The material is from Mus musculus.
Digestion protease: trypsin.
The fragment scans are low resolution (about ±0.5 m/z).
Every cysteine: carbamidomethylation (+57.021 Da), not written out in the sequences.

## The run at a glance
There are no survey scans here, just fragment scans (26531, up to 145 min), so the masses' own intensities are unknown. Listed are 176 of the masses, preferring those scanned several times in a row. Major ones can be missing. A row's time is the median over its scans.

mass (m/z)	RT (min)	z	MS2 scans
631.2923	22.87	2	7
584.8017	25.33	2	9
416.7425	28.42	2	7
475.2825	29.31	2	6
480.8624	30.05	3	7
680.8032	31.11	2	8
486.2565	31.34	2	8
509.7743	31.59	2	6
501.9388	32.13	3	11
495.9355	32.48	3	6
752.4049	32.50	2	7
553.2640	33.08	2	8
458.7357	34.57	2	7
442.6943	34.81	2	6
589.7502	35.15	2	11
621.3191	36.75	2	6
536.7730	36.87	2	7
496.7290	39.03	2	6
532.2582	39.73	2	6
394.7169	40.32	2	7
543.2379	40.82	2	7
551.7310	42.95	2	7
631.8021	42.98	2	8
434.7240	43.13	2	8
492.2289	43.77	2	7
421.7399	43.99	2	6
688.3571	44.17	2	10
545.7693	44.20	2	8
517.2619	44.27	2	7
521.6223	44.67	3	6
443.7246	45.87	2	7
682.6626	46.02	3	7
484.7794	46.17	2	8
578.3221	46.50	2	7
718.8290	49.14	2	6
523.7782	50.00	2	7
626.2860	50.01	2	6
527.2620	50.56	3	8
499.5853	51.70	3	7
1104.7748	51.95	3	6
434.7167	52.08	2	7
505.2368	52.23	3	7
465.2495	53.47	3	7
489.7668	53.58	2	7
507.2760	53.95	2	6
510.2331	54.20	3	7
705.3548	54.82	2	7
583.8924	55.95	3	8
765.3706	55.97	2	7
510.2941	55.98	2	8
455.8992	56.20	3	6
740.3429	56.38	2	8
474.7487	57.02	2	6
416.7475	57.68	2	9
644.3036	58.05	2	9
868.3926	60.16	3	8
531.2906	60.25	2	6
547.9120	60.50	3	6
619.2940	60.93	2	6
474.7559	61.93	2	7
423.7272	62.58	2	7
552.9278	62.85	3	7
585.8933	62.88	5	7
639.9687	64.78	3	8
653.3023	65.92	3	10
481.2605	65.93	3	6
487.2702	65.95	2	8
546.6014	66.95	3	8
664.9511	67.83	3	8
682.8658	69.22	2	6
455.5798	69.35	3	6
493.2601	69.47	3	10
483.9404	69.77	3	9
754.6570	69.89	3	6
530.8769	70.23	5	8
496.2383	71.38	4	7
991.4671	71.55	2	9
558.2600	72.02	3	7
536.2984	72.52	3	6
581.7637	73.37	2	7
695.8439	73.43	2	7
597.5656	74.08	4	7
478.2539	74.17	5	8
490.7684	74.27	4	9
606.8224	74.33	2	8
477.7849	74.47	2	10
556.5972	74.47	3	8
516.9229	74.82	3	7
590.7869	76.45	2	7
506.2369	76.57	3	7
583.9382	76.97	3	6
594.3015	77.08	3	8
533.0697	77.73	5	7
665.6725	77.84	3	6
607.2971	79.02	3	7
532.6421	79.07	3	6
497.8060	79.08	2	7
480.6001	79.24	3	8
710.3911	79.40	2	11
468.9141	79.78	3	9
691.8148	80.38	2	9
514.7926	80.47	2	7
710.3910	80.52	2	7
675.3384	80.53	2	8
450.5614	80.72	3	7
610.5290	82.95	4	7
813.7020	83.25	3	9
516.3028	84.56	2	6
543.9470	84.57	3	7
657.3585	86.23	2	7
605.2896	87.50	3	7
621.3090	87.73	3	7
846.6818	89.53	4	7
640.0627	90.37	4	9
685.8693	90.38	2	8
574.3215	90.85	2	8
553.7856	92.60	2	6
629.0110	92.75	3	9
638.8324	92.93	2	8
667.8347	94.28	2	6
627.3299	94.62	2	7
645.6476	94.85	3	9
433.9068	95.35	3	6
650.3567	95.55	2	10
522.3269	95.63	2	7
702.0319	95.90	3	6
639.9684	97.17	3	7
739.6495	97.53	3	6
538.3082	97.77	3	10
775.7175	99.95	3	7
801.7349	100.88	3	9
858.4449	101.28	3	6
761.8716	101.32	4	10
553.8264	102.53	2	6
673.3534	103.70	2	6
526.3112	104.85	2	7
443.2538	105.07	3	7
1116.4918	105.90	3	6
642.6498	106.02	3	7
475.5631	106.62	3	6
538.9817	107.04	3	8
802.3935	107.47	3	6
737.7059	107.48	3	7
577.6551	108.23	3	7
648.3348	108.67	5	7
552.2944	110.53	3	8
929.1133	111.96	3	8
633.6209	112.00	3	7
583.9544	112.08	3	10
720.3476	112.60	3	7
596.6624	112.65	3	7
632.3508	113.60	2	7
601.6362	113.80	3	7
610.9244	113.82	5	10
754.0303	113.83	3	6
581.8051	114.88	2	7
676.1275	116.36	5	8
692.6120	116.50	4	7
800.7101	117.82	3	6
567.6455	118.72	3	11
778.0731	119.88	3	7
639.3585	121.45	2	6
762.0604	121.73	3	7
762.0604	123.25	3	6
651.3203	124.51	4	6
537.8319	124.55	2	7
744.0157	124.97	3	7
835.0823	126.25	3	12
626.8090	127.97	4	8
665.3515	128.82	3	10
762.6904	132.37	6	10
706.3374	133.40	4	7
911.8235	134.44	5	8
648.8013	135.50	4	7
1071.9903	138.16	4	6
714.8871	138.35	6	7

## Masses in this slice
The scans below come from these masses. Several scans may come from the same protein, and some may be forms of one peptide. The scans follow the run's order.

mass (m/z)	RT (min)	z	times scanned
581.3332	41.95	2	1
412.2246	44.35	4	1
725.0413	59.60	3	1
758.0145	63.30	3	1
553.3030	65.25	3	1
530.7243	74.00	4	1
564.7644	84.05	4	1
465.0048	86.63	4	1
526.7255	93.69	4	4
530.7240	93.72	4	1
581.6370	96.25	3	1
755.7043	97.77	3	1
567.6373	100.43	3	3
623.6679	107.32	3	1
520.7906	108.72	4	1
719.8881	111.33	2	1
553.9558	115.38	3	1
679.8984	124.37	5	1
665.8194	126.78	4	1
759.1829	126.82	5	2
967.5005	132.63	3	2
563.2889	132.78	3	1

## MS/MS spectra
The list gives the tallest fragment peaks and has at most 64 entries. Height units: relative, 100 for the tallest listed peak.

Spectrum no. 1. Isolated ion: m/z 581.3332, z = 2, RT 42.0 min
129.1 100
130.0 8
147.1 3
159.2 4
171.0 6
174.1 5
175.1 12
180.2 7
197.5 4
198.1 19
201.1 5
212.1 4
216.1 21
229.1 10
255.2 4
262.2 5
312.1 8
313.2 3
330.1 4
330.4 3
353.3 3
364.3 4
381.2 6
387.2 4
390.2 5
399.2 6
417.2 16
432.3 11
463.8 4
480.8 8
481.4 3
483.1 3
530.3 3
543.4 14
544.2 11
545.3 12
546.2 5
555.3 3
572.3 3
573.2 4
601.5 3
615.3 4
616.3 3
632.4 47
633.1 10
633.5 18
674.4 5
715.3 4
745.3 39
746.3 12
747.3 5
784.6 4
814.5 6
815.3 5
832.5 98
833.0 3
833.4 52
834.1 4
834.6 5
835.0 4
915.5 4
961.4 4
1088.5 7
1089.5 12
Peaks accounted for: 175.1 (y1); 201.1 (b2); 399.2 (y4-H2O); 417.2 (y4); 481.4 (y10++); 530.3 (y5); 545.3 (b6); 546.2 (b6 iso1); 572.3 (parent-H2O++); 632.4 (b7); 674.4 (y7); 745.3 (b8); 746.3 (b8 iso1); 961.4 (y10)
Putative IDs:
- SISSLGSIGKGR, uncertain, 50%

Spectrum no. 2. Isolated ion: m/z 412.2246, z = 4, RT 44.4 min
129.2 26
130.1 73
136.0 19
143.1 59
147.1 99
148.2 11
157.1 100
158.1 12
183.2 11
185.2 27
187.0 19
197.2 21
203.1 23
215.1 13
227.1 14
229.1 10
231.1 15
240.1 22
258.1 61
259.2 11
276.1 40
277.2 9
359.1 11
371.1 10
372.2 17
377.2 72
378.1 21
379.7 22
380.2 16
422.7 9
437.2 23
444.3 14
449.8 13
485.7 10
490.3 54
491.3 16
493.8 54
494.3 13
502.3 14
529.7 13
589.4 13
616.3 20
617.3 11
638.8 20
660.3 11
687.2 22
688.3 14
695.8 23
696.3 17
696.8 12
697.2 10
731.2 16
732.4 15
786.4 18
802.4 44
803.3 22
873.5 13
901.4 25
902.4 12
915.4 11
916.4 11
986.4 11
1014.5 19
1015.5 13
Peaks accounted for: 130.1 (y1-NH3); 143.1 (b2); 147.1 (y1); 258.1 (y2-H2O); 276.1 (y2); 359.1 (y3-H2O); 371.1 (b4); 372.2 (b7++); 377.2 (y3); 378.1 (y3 iso1); 490.3 (y4); 491.3 (y4 iso1); 493.8 (b9++); 529.7 (b10++); 589.4 (y5); 660.3 (y6); 695.8 (y12++); 986.4 (b9)
Putative IDs:
- AALDSRKEDAVLTEK, secure, 99%

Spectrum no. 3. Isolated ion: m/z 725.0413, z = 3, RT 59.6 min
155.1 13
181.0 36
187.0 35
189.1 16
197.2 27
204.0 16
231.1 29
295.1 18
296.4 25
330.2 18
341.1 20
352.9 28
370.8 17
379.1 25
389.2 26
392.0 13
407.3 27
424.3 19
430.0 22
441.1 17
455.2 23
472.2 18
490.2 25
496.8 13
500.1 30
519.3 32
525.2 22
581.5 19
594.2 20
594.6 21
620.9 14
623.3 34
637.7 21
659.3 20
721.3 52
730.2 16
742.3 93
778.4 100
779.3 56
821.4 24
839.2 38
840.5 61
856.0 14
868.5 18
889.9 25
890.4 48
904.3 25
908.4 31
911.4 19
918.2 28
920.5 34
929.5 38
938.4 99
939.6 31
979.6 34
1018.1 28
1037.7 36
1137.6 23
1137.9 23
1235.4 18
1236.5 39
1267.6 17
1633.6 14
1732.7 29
Peaks accounted for: 231.1 (y2-NH3); 341.1 (b3-NH3 or y7++); 519.3 (b10++); 594.2 (y6); 659.3 (y13-NH3++ or y13-H2O++); 742.3 (b7); 778.4 (y8); 779.3 (y8 iso1); 821.4 (b8-H2O); 908.4 (y18++); 920.5 (b9-H2O); 938.4 (b9); 939.6 (b9 iso1); 1267.6 (b12)
Putative IDs:
- SNRVAVDPVVTEQPSTSSATK, secure, 99%

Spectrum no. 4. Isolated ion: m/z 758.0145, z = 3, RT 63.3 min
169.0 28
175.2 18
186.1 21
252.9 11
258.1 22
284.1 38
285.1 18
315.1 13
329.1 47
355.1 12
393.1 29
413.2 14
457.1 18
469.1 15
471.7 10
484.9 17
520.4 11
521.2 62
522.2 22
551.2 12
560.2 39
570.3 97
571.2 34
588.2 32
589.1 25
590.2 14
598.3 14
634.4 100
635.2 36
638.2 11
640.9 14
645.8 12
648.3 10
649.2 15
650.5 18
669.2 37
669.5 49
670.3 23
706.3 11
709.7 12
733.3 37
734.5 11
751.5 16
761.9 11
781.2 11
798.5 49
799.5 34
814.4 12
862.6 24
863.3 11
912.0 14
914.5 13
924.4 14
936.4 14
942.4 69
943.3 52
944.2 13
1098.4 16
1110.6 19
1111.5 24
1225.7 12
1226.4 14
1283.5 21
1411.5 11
Peaks accounted for: 175.2 (y1); 393.1 (y3); 471.7 (b8++); 520.4 (b9++); 521.2 (y4); 522.2 (y4 iso1); 560.2 (a5); 570.3 (b5-H2O); 571.2 (b5-H2O iso1); 588.2 (b5); 634.4 (y5); 635.2 (y5 iso1); 706.3 (b13++); 733.3 (y6); 734.5 (y6 iso1); 924.4 (b8-H2O); 942.4 (b8); 943.3 (b8 iso1); 1110.6 (b10)
Putative IDs:
- YSEAHPQEPADGQEVLQAM[Oxidation]R, secure, 99%

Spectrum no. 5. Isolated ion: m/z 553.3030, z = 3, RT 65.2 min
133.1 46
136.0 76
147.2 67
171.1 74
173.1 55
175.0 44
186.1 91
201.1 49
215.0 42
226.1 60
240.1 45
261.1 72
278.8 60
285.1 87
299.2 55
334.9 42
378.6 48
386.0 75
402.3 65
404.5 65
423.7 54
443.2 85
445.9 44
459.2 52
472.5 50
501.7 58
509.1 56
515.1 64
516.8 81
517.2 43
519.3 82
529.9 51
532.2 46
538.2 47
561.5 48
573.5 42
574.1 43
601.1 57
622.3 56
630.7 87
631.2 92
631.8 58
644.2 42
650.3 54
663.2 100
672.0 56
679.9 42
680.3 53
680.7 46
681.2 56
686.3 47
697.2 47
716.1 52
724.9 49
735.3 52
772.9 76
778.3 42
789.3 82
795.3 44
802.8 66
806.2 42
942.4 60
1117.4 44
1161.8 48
Peaks accounted for: 147.2 (y1); 171.1 (b2); 299.2 (b3); 459.2 (y7++); 516.8 (y8++); 631.2 (y10++); 680.3 (y11++); 772.9 (y13++); 789.3 (y6); 1161.8 (y9)
Putative IDs:
- LGQVVEDKQCIQLK, secure, 99%

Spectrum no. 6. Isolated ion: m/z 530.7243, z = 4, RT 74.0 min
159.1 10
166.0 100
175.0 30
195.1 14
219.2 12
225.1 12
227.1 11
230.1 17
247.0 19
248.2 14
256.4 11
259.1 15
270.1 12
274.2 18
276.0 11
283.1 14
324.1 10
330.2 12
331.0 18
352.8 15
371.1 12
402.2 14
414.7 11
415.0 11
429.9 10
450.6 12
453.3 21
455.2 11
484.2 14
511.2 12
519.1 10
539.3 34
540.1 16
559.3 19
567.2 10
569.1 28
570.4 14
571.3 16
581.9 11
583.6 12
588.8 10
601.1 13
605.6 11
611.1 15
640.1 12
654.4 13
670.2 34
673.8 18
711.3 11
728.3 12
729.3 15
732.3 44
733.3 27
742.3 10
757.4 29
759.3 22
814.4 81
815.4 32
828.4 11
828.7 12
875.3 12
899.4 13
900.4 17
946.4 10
Peaks accounted for: 175.0 (y1); 274.2 (y2); 402.2 (y3); 539.3 (y4); 559.3 (y10++); 670.2 (y5); 757.4 (y6); 828.4 (y7); 875.3 (b7); 899.4 (y8)
Putative IDs:
- DCADHFEQM[Oxidation]AAASMHQVR, secure, 99%

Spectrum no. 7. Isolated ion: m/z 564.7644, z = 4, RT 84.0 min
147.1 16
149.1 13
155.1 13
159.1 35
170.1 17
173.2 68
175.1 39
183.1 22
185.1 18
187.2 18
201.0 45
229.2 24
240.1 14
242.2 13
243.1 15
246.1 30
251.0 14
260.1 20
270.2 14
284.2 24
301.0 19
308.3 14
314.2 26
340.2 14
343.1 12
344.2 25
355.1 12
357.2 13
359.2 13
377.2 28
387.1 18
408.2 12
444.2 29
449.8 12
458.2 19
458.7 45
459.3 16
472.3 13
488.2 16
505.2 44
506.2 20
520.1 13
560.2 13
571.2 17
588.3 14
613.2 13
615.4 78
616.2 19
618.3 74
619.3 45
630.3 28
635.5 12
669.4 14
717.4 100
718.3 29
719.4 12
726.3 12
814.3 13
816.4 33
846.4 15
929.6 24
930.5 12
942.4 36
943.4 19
Relative to scan 4, the neutral mass is about 15.99 Da lighter. Shared peaks include scan 4's b8 and y1. Shifted by that mass: scan 4's y3 to 377.2, y4 to 505.2, y5 to 618.3, y6 to 717.4.
Peaks accounted for: 175.1 (y1); 251.0 (b2); 343.1 (b6++); 359.2 (y3-H2O or y6++); 377.2 (y3); 488.2 (y4-NH3 or y8++); 505.2 (y4); 506.2 (y4 iso1); 613.2 (b11++); 618.3 (y5); 717.4 (y6); 718.3 (y6 iso1); 846.4 (y7); 942.4 (b8); 943.4 (b8 iso1)
Putative IDs:
- YSEAHPQEPADGQEVLQAMR, secure, 99%

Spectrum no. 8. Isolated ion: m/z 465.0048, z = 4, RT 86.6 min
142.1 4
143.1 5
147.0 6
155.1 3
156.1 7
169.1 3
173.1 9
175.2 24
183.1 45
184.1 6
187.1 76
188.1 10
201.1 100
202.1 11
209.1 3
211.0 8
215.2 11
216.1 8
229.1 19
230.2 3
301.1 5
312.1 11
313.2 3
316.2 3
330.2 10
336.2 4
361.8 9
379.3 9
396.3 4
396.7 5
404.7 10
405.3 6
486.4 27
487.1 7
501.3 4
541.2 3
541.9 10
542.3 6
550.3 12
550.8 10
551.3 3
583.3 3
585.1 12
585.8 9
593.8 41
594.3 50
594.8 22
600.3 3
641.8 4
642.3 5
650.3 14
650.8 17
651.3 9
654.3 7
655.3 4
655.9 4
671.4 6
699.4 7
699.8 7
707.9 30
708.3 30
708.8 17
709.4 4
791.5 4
Peaks accounted for: 175.2 (y1); 201.1 (a2); 229.1 (b2); 312.1 (b3-H2O); 330.2 (b3); 404.7 (y7++); 486.4 (y8++); 501.3 (y4); 550.3 (y9++); 593.8 (y10++ or b10++); 600.3 (y5); 650.8 (y11++); 707.9 (y12++); 791.5 (y7-NH3)
Putative IDs:
- EVTLDLSQYHAVAVRR, secure, 99%

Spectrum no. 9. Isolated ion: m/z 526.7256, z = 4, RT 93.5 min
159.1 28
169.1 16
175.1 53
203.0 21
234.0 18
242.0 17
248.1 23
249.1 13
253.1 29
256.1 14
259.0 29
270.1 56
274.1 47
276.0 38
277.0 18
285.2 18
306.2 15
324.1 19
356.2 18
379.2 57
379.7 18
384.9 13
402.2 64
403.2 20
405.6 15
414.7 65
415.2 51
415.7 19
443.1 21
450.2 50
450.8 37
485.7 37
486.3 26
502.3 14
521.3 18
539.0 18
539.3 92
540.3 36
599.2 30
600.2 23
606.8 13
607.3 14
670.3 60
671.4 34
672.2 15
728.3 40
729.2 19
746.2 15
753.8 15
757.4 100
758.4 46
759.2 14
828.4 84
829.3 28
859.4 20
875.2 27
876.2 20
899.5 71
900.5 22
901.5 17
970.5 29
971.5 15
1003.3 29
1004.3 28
Relative to scan 6, this peptide measures about 15.99 Da lighter. Shared peaks include scan 6's y1, y2, y3, y4, y5, y6, y7 and y8.
Peaks accounted for: 175.1 (y1); 248.1 (a2); 256.1 (y2-H2O); 270.1 (y4++); 274.1 (y2); 276.0 (b2); 379.2 (y6++); 402.2 (y3); 403.2 (y3 iso1); 414.7 (y7++); 450.2 (y8++); 485.7 (y9++); 502.3 (b8++); 521.3 (y4-H2O); 539.3 (y4); 540.3 (y4 iso1); 599.2 (b5); 670.3 (y5); 671.4 (y5 iso1); 746.2 (b6); 753.8 (y13++); 757.4 (y6); 758.4 (y6 iso1); 828.4 (y7); 829.3 (y7 iso1); 875.2 (b7); 899.5 (y8); 900.5 (y8 iso1); 970.5 (y9); 971.5 (y9 iso1); 1003.3 (b8)
Putative IDs:
- DCADHFEQMAAASMHQVR, secure, 99%

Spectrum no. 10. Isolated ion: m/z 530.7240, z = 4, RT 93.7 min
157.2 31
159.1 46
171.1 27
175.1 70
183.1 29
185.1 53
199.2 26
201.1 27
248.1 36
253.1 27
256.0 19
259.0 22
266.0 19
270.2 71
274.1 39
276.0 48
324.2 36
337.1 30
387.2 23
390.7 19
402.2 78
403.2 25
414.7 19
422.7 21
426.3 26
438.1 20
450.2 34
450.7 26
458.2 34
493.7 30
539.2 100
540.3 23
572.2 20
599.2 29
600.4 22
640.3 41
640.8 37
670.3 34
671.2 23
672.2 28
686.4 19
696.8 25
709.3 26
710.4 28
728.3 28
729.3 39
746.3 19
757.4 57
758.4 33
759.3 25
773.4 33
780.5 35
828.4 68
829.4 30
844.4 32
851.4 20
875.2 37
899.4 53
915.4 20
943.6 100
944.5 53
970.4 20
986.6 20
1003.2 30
The same precursor as scan 6, but 20 min later. A modification may sit on another residue here, which would move the fragments between the two sites. Recurring here: scan 6's b7, y1, y2, y3 and y4.
Peaks accounted for: 175.1 (y1); 248.1 (a2); 270.2 (y4++); 274.1 (y2); 276.0 (b2); 387.2 (y6++); 402.2 (y3); 403.2 (y3 iso1); 422.7 (y7++); 438.1 (b7++); 493.7 (y9++); 539.2 (y4); 540.3 (y4 iso1); 599.2 (b5); 686.4 (y5); 746.3 (b6); 773.4 (y6); 844.4 (y7); 875.2 (b7); 915.4 (y8); 986.6 (y9); 1003.2 (b8 or y17++)
Putative IDs:
- DCADHFEQMAAASM[Oxidation]HQVR, favoured, 70%
- DCADHFEQM[Oxidation]AAASMHQVR, outside chance, 25%
These differ only in where the modification sits.

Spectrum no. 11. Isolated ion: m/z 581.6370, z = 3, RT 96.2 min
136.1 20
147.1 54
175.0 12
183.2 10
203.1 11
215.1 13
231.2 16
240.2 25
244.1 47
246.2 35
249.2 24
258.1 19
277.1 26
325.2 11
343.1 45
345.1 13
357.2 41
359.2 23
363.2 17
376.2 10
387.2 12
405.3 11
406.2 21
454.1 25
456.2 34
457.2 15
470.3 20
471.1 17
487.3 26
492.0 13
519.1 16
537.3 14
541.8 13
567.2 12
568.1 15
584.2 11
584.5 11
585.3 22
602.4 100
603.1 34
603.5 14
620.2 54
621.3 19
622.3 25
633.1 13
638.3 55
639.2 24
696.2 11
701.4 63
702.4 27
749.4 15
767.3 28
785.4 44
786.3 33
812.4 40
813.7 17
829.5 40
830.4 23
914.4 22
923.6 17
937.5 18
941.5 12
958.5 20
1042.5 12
Peaks accounted for: none made
Putative IDs: none found

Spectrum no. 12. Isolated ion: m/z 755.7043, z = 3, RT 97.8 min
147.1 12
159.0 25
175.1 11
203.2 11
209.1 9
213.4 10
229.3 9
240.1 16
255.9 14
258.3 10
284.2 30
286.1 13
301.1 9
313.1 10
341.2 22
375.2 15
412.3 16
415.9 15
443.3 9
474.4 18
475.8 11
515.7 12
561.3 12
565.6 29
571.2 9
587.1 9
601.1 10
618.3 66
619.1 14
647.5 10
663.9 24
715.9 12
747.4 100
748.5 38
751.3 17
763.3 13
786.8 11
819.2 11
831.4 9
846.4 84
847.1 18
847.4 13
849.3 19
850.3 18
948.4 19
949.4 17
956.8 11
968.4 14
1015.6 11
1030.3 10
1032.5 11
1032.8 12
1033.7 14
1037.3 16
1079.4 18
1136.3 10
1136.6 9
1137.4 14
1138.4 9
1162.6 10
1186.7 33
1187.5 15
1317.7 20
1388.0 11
Peaks accounted for: 159.0 (imm(W)); 175.1 (y1); 375.2 (y3); 474.4 (y4); 561.3 (y5); 618.3 (y6); 747.4 (y7); 748.5 (y7 iso1); 831.4 (b8-H2O); 846.4 (y8); 849.3 (b8); 948.4 (b9); 1032.5 (y9); 1079.4 (b10); 1136.6 (b11); 1186.7 (y11); 1187.5 (y11 iso1); 1317.7 (y12)
Putative IDs:
- TSCEKGSVVMGPWVEGSVVTR, secure, 99%

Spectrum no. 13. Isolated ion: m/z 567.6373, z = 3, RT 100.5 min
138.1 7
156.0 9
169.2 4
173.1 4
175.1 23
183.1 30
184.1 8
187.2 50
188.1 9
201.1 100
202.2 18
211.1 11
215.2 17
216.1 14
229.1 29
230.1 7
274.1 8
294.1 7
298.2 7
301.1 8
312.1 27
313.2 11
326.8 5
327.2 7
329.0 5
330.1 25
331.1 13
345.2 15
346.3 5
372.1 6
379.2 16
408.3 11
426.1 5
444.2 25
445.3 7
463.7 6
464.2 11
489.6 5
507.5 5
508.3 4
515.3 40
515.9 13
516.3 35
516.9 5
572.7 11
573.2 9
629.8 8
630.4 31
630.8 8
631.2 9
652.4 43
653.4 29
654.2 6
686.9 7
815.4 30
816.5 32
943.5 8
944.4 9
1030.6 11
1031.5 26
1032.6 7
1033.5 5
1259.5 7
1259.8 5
Compared with scan 8, the neutral mass is about 156.10 Da lighter. The peaks in common include that scan's b2, b3 and y1. Shifted by that mass, divided by the ion's charge: scan 8's y4 to 345.2 (y3 here), y5 to 444.2 (y4 here), y7++ to 326.8 (y6++ here), y8++ to 408.3 (y7++ here), y11++ to 572.7 (y10++ here).
Peaks accounted for: 173.1 (y3++); 175.1 (y1); 201.1 (a2); 211.1 (b2-H2O); 229.1 (b2); 274.1 (y2); 312.1 (b3-H2O); 326.8 (y6++); 330.1 (b3); 345.2 (y3); 408.3 (y7++); 444.2 (y4); 445.3 (y4 iso1); 515.3 (y5); 515.9 (y9++); 572.7 (y10++); 652.4 (y6); 815.4 (y7); 943.5 (y8); 1030.6 (y9); 1031.5 (b9-H2O); 1032.6 (b9-H2O iso1)
Putative IDs:
- EVTLDLSQYHAVAVR, secure, 99%

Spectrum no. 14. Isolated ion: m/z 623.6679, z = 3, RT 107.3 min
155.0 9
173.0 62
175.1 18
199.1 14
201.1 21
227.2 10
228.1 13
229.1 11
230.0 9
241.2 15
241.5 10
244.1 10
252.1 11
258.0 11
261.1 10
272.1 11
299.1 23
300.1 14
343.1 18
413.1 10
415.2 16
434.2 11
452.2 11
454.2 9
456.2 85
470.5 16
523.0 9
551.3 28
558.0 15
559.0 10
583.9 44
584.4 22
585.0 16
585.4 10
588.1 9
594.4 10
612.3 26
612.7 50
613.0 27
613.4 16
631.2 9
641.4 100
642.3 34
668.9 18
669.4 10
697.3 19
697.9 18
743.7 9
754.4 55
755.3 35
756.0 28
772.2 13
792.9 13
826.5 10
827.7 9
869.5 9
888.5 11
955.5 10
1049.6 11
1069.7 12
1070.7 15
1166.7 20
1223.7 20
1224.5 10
Peaks accounted for: 173.0 (a2); 175.1 (y1); 201.1 (b2); 228.1 (y2-H2O); 456.2 (y4); 583.9 (y11++); 584.4 (y5); 612.7 (y12++); 641.4 (y6); 642.3 (y6 iso1); 668.9 (y13++); 697.3 (y14++); 754.4 (y7); 756.0 (b15++); 869.5 (y17-H2O++ or b9-H2O); 1069.7 (y10); 1166.7 (y11); 1223.7 (y12); 1224.5 (y12 iso1)
Putative IDs:
- LSCN[Deamidated]GLGPSDLLGKPLAR, probable, 90%

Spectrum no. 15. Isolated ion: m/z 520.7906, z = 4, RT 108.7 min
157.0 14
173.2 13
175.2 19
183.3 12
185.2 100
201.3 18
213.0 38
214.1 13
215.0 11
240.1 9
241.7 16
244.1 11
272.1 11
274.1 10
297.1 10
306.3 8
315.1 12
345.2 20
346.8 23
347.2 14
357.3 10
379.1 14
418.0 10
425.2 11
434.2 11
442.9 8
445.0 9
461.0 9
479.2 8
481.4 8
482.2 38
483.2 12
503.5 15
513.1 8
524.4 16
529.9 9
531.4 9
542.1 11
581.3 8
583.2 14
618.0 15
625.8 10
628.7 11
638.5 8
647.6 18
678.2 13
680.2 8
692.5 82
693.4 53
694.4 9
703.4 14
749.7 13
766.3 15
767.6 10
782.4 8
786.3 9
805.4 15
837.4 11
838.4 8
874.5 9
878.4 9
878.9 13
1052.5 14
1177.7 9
Peaks accounted for: 173.2 (y3++); 175.2 (y1); 185.2 (a2); 213.0 (b2); 241.7 (y4++); 345.2 (y3); 346.8 (y6++); 482.2 (y4); 483.2 (y4 iso1); 583.2 (y10++); 638.5 (b11++ or y11-H2O++); 647.6 (y11++); 692.5 (y6); 805.4 (y7); 874.5 (y8-H2O); 878.4 (y15++); 1052.5 (y9)
Putative IDs:
- IVLSNMEKLCSIPIHGIR, secure, 99%

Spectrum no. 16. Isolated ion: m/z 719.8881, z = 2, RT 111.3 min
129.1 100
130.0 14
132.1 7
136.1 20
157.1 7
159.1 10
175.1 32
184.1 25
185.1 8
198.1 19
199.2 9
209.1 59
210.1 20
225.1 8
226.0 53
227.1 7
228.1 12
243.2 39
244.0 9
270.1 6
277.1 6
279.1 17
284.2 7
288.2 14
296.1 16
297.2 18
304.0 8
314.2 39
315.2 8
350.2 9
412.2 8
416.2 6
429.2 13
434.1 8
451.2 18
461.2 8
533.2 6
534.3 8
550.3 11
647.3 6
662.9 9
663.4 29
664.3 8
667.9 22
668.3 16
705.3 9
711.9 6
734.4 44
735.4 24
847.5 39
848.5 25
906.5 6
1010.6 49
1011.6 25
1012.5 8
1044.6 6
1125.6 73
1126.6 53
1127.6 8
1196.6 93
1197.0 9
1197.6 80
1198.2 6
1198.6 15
Peaks accounted for: 136.1 (imm(Y)); 157.1 (y1-H2O); 175.1 (y1); 225.1 (b2-H2O); 226.0 (b2-NH3); 243.2 (b2); 296.1 (b3-H2O); 297.2 (b3-NH3); 314.2 (b3); 412.2 (b4-NH3); 429.2 (b4); 451.2 (y3); 533.2 (y4-NH3); 550.3 (y4); 662.9 (y11++); 663.4 (y5); 664.3 (y5 iso1); 705.3 (b6); 734.4 (y6); 735.4 (y6 iso1); 847.5 (y7); 848.5 (y7 iso1); 1010.6 (y8); 1011.6 (y8 iso1); 1125.6 (y9); 1126.6 (y9 iso1); 1196.6 (y10)
Putative IDs:
- NKADYLALVFER, secure, 99%

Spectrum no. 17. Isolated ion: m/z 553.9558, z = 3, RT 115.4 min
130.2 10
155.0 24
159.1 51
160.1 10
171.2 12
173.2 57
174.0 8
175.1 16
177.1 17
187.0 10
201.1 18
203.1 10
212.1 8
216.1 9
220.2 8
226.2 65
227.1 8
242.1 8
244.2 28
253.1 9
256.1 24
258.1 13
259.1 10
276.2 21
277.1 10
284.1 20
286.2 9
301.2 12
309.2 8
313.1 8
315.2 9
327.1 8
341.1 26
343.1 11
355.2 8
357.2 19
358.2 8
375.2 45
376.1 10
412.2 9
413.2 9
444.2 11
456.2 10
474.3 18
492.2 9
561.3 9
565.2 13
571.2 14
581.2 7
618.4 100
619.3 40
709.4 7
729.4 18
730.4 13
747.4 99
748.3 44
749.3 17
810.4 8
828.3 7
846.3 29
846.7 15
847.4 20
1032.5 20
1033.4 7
Compared with scan 12, the neutral mass is about 605.25 Da lighter. Recurring here: scan 12's y1, y3, y4, y5, y6, y7, y8 and y9. Moved by the same mass: scan 12's b8 to 244.2 (b3 here), b9 to 343.1 (b4 here).
Peaks accounted for: 159.1 (imm(W)); 175.1 (y1); 216.1 (a3); 226.2 (b3-H2O); 244.2 (b3); 276.2 (y2); 343.1 (b4); 375.2 (y3); 376.1 (y3 iso1); 456.2 (b5-H2O or y4-H2O); 474.3 (y4); 561.3 (y5); 565.2 (y10++); 618.4 (y6); 619.3 (y6 iso1); 709.4 (y13++); 729.4 (y7-H2O); 747.4 (y7); 748.3 (y7 iso1); 846.3 (y8); 1032.5 (y9); 1033.4 (y9 iso1)
Putative IDs:
- GSVVMGPWVEGSVVTR, secure, 99%

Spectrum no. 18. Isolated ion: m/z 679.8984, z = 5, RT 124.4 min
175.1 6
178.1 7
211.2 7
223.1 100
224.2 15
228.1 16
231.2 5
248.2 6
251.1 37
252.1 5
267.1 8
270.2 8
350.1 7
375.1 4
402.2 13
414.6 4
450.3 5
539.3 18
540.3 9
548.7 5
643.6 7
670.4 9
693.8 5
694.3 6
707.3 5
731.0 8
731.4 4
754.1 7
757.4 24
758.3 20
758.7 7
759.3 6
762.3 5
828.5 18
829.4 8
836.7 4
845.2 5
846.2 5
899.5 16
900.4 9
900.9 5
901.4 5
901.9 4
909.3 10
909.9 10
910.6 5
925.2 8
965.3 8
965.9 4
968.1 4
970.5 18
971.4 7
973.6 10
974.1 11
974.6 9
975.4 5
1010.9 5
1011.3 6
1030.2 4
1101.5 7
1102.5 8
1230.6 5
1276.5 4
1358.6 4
Against scan 9, the neutral mass is about 1291.58 Da heavier. Recurring here: that scan's y3, y4, y4++, y5, y6, y7, y8 and y9.
Peaks accounted for: 175.1 (y1); 223.1 (a2); 251.1 (b2); 270.2 (y4++); 350.1 (b3); 402.2 (y3); 539.3 (y4); 540.3 (y4 iso1); 670.4 (y5); 757.4 (y6); 828.5 (y7); 829.4 (y7 iso1); 899.5 (y8); 900.4 (y8 iso1); 909.9 (b23+++); 970.5 (y9); 971.4 (y9 iso1); 973.6 (y24+++); 1101.5 (y10); 1358.6 (y12)
Putative IDs:
- SYVQFFFGCRDCADHFEQMAAASMHQVR, secure, 99%

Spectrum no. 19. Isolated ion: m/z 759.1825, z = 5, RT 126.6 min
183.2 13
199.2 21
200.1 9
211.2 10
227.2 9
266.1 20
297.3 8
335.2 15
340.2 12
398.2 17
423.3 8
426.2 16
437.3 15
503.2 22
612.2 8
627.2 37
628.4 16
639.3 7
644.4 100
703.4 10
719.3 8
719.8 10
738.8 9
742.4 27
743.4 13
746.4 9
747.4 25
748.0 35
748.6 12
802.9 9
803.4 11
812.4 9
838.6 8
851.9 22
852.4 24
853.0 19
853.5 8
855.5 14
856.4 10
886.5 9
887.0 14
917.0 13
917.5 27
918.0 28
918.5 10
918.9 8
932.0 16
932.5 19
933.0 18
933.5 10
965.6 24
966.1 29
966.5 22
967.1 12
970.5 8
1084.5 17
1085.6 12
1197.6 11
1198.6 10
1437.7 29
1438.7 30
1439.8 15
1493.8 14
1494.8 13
Peaks accounted for: 199.2 (a2); 227.2 (b2); 423.3 (y3); 627.2 (y5); 628.4 (y5 iso1); 644.4 (y17+++); 719.8 (b12++); 742.4 (y6 or b7); 852.4 (b15++); 855.5 (y7); 917.5 (y16++); 932.0 (b16++); 965.6 (y17++); 970.5 (y8); 1084.5 (y9); 1197.6 (y10); 1437.7 (b12); 1438.7 (b12 iso1); 1493.8 (y13); 1494.8 (y13 iso1)
Putative IDs:
- LIDALESHRDTWPPACPPLEPAKLNDIDGFFTR, probable, 90%

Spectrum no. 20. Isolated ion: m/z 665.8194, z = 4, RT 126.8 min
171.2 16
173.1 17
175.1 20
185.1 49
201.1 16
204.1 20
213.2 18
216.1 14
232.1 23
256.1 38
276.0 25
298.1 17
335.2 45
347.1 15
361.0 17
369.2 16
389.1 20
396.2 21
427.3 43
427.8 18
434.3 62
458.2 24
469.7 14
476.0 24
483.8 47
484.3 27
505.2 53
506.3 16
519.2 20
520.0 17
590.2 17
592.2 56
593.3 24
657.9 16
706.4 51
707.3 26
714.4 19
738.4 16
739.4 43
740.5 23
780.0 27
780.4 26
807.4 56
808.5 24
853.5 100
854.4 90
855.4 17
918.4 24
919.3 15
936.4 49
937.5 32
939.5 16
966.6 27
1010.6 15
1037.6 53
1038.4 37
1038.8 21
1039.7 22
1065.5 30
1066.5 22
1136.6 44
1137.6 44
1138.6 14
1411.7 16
Peaks accounted for: 175.1 (y1); 335.2 (y2); 427.3 (b7++); 434.3 (y3); 458.2 (b3); 483.8 (b8++); 505.2 (y4); 506.3 (y4 iso1); 519.2 (b9++); 592.2 (y5); 593.3 (y5 iso1); 706.4 (y6); 707.3 (y6 iso1); 739.4 (b6); 740.5 (b6 iso1); 807.4 (y7); 808.5 (y7 iso1); 853.5 (b7); 918.4 (y8-H2O or b16-H2O++); 936.4 (y8); 937.5 (y8 iso1); 966.6 (b8); 1037.6 (b9); 1038.4 (b9 iso1); 1065.5 (y9); 1066.5 (y9 iso1); 1136.6 (y10); 1411.7 (y12)
Putative IDs:
- DWRPALNLAVLDCAEETNSAVCR, secure, 99%

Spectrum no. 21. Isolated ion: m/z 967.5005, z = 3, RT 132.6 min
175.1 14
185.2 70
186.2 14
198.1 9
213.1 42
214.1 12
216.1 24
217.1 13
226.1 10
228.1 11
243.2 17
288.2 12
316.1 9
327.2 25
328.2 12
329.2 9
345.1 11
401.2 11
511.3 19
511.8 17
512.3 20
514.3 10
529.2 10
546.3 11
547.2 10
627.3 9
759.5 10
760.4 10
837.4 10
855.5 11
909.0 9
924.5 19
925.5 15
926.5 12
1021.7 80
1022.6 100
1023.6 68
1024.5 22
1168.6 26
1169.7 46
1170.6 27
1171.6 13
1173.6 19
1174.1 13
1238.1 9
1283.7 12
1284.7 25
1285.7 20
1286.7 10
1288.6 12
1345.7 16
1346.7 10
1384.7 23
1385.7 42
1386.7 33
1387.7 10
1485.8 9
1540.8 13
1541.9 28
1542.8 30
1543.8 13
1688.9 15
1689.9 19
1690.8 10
Peaks accounted for: 175.1 (y1); 185.2 (a2); 213.1 (b2); 288.2 (y2); 327.2 (b3); 401.2 (y3); 511.3 (y8++); 514.3 (y4); 627.3 (b6-NH3); 837.4 (y6); 855.5 (b8-NH3); 924.5 (y7); 1021.7 (y8); 1168.6 (y9); 1283.7 (y10); 1384.7 (y11); 1540.8 (y13)
Putative IDs:
- VLNTESDLVNKFGVTDFPSCYLLLR, secure, 99%

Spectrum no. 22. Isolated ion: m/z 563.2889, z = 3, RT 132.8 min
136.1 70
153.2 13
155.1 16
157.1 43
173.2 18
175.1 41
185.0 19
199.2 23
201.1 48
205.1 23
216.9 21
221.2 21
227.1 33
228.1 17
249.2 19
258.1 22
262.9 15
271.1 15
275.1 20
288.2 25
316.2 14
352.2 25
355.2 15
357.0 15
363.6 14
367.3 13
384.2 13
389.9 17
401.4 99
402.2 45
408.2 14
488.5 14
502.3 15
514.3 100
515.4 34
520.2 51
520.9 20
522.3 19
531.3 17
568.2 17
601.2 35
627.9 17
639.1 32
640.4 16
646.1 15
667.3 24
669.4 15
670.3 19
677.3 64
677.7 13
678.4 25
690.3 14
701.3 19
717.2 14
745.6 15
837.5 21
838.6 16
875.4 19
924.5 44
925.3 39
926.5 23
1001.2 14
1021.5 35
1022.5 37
Compared with scan 21, the neutral mass is about 1212.63 Da lighter. Recurring here: scan 21's y1, y2, y3, y4, y6, y7 and y8.
Peaks accounted for: 136.1 (imm(Y)); 157.1 (y1-H2O); 175.1 (y1); 201.1 (y3++); 205.1 (b2); 288.2 (y2); 401.4 (y3); 502.3 (b5-H2O or y8-H2O++); 514.3 (y4); 515.4 (y4 iso1); 520.2 (b5); 667.3 (b6); 677.3 (y5); 701.3 (b12++); 837.5 (y6); 924.5 (y7); 1021.5 (y8)
Putative IDs:
- FGVTDFPSCYLLLR, secure, 99%

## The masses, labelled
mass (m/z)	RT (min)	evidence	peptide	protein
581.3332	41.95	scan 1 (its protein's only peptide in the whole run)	SISSLGSIGKGR (uncertain)	Zfp185, if the peptide is right (rests on one peptide)
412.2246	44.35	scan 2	AALDSRKEDAVLTEK	Qsox1
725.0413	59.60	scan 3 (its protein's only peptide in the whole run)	SNRVAVDPVVTEQPSTSSATK	Phip (rests on one peptide)
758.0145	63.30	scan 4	YSEAHPQEPADGQEVLQAM[Oxidation]R	Qsox1
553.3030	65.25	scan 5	LGQVVEDKQCIQLK	Pde2a
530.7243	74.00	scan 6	DCADHFEQM[Oxidation]AAASMHQVR	Qsox1
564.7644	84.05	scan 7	YSEAHPQEPADGQEVLQAMR	Qsox1
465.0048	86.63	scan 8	EVTLDLSQYHAVAVRR	Qsox1
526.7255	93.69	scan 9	DCADHFEQMAAASMHQVR	Qsox1
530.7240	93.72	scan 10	DCADHFEQMAAASM[Oxidation]HQVR (site uncertain)	Qsox1
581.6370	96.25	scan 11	unknown	-
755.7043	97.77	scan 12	TSCEKGSVVMGPWVEGSVVTR	Proz
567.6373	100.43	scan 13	EVTLDLSQYHAVAVR	Qsox1
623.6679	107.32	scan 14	LSCN[Deamidated]GLGPSDLLGKPLAR	Pde2a
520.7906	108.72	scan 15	IVLSNMEKLCSIPIHGIR	Impa1
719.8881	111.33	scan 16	NKADYLALVFER	Qsox1
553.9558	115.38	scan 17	GSVVMGPWVEGSVVTR	Proz
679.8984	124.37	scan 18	SYVQFFFGCRDCADHFEQMAAASMHQVR	Qsox1
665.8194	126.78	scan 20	DWRPALNLAVLDCAEETNSAVCR	Qsox1
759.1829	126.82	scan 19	LIDALESHRDTWPPACPPLEPAKLNDIDGFFTR	Qsox1
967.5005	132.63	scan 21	VLNTESDLVNKFGVTDFPSCYLLLR	Qsox1
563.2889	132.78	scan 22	FGVTDFPSCYLLLR	Qsox1

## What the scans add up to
- Scans 2, 4, 6, 7, 8, 9, 10, 13, 16, 18, 19, 20, 21 and 22: 11 peptides of Sulfhydryl oxidase 1 (Qsox1, Q8BND5). These scans cover residues 92-114, 153-197, 205-245, 376-390 and 424-471 of its 748 residues.
- Scans 5 and 14: 2 peptides of cGMP-dependent 3',5'-cyclic phosphodiesterase (Pde2a, Q922S4). These scans cover residues 115-132 and 291-304 of its 939 residues.
- Scans 12 and 17: 2 peptides of Vitamin K-dependent protein Z (Proz, Q9CQW3). These scans cover residues 338-358 of its 399 residues.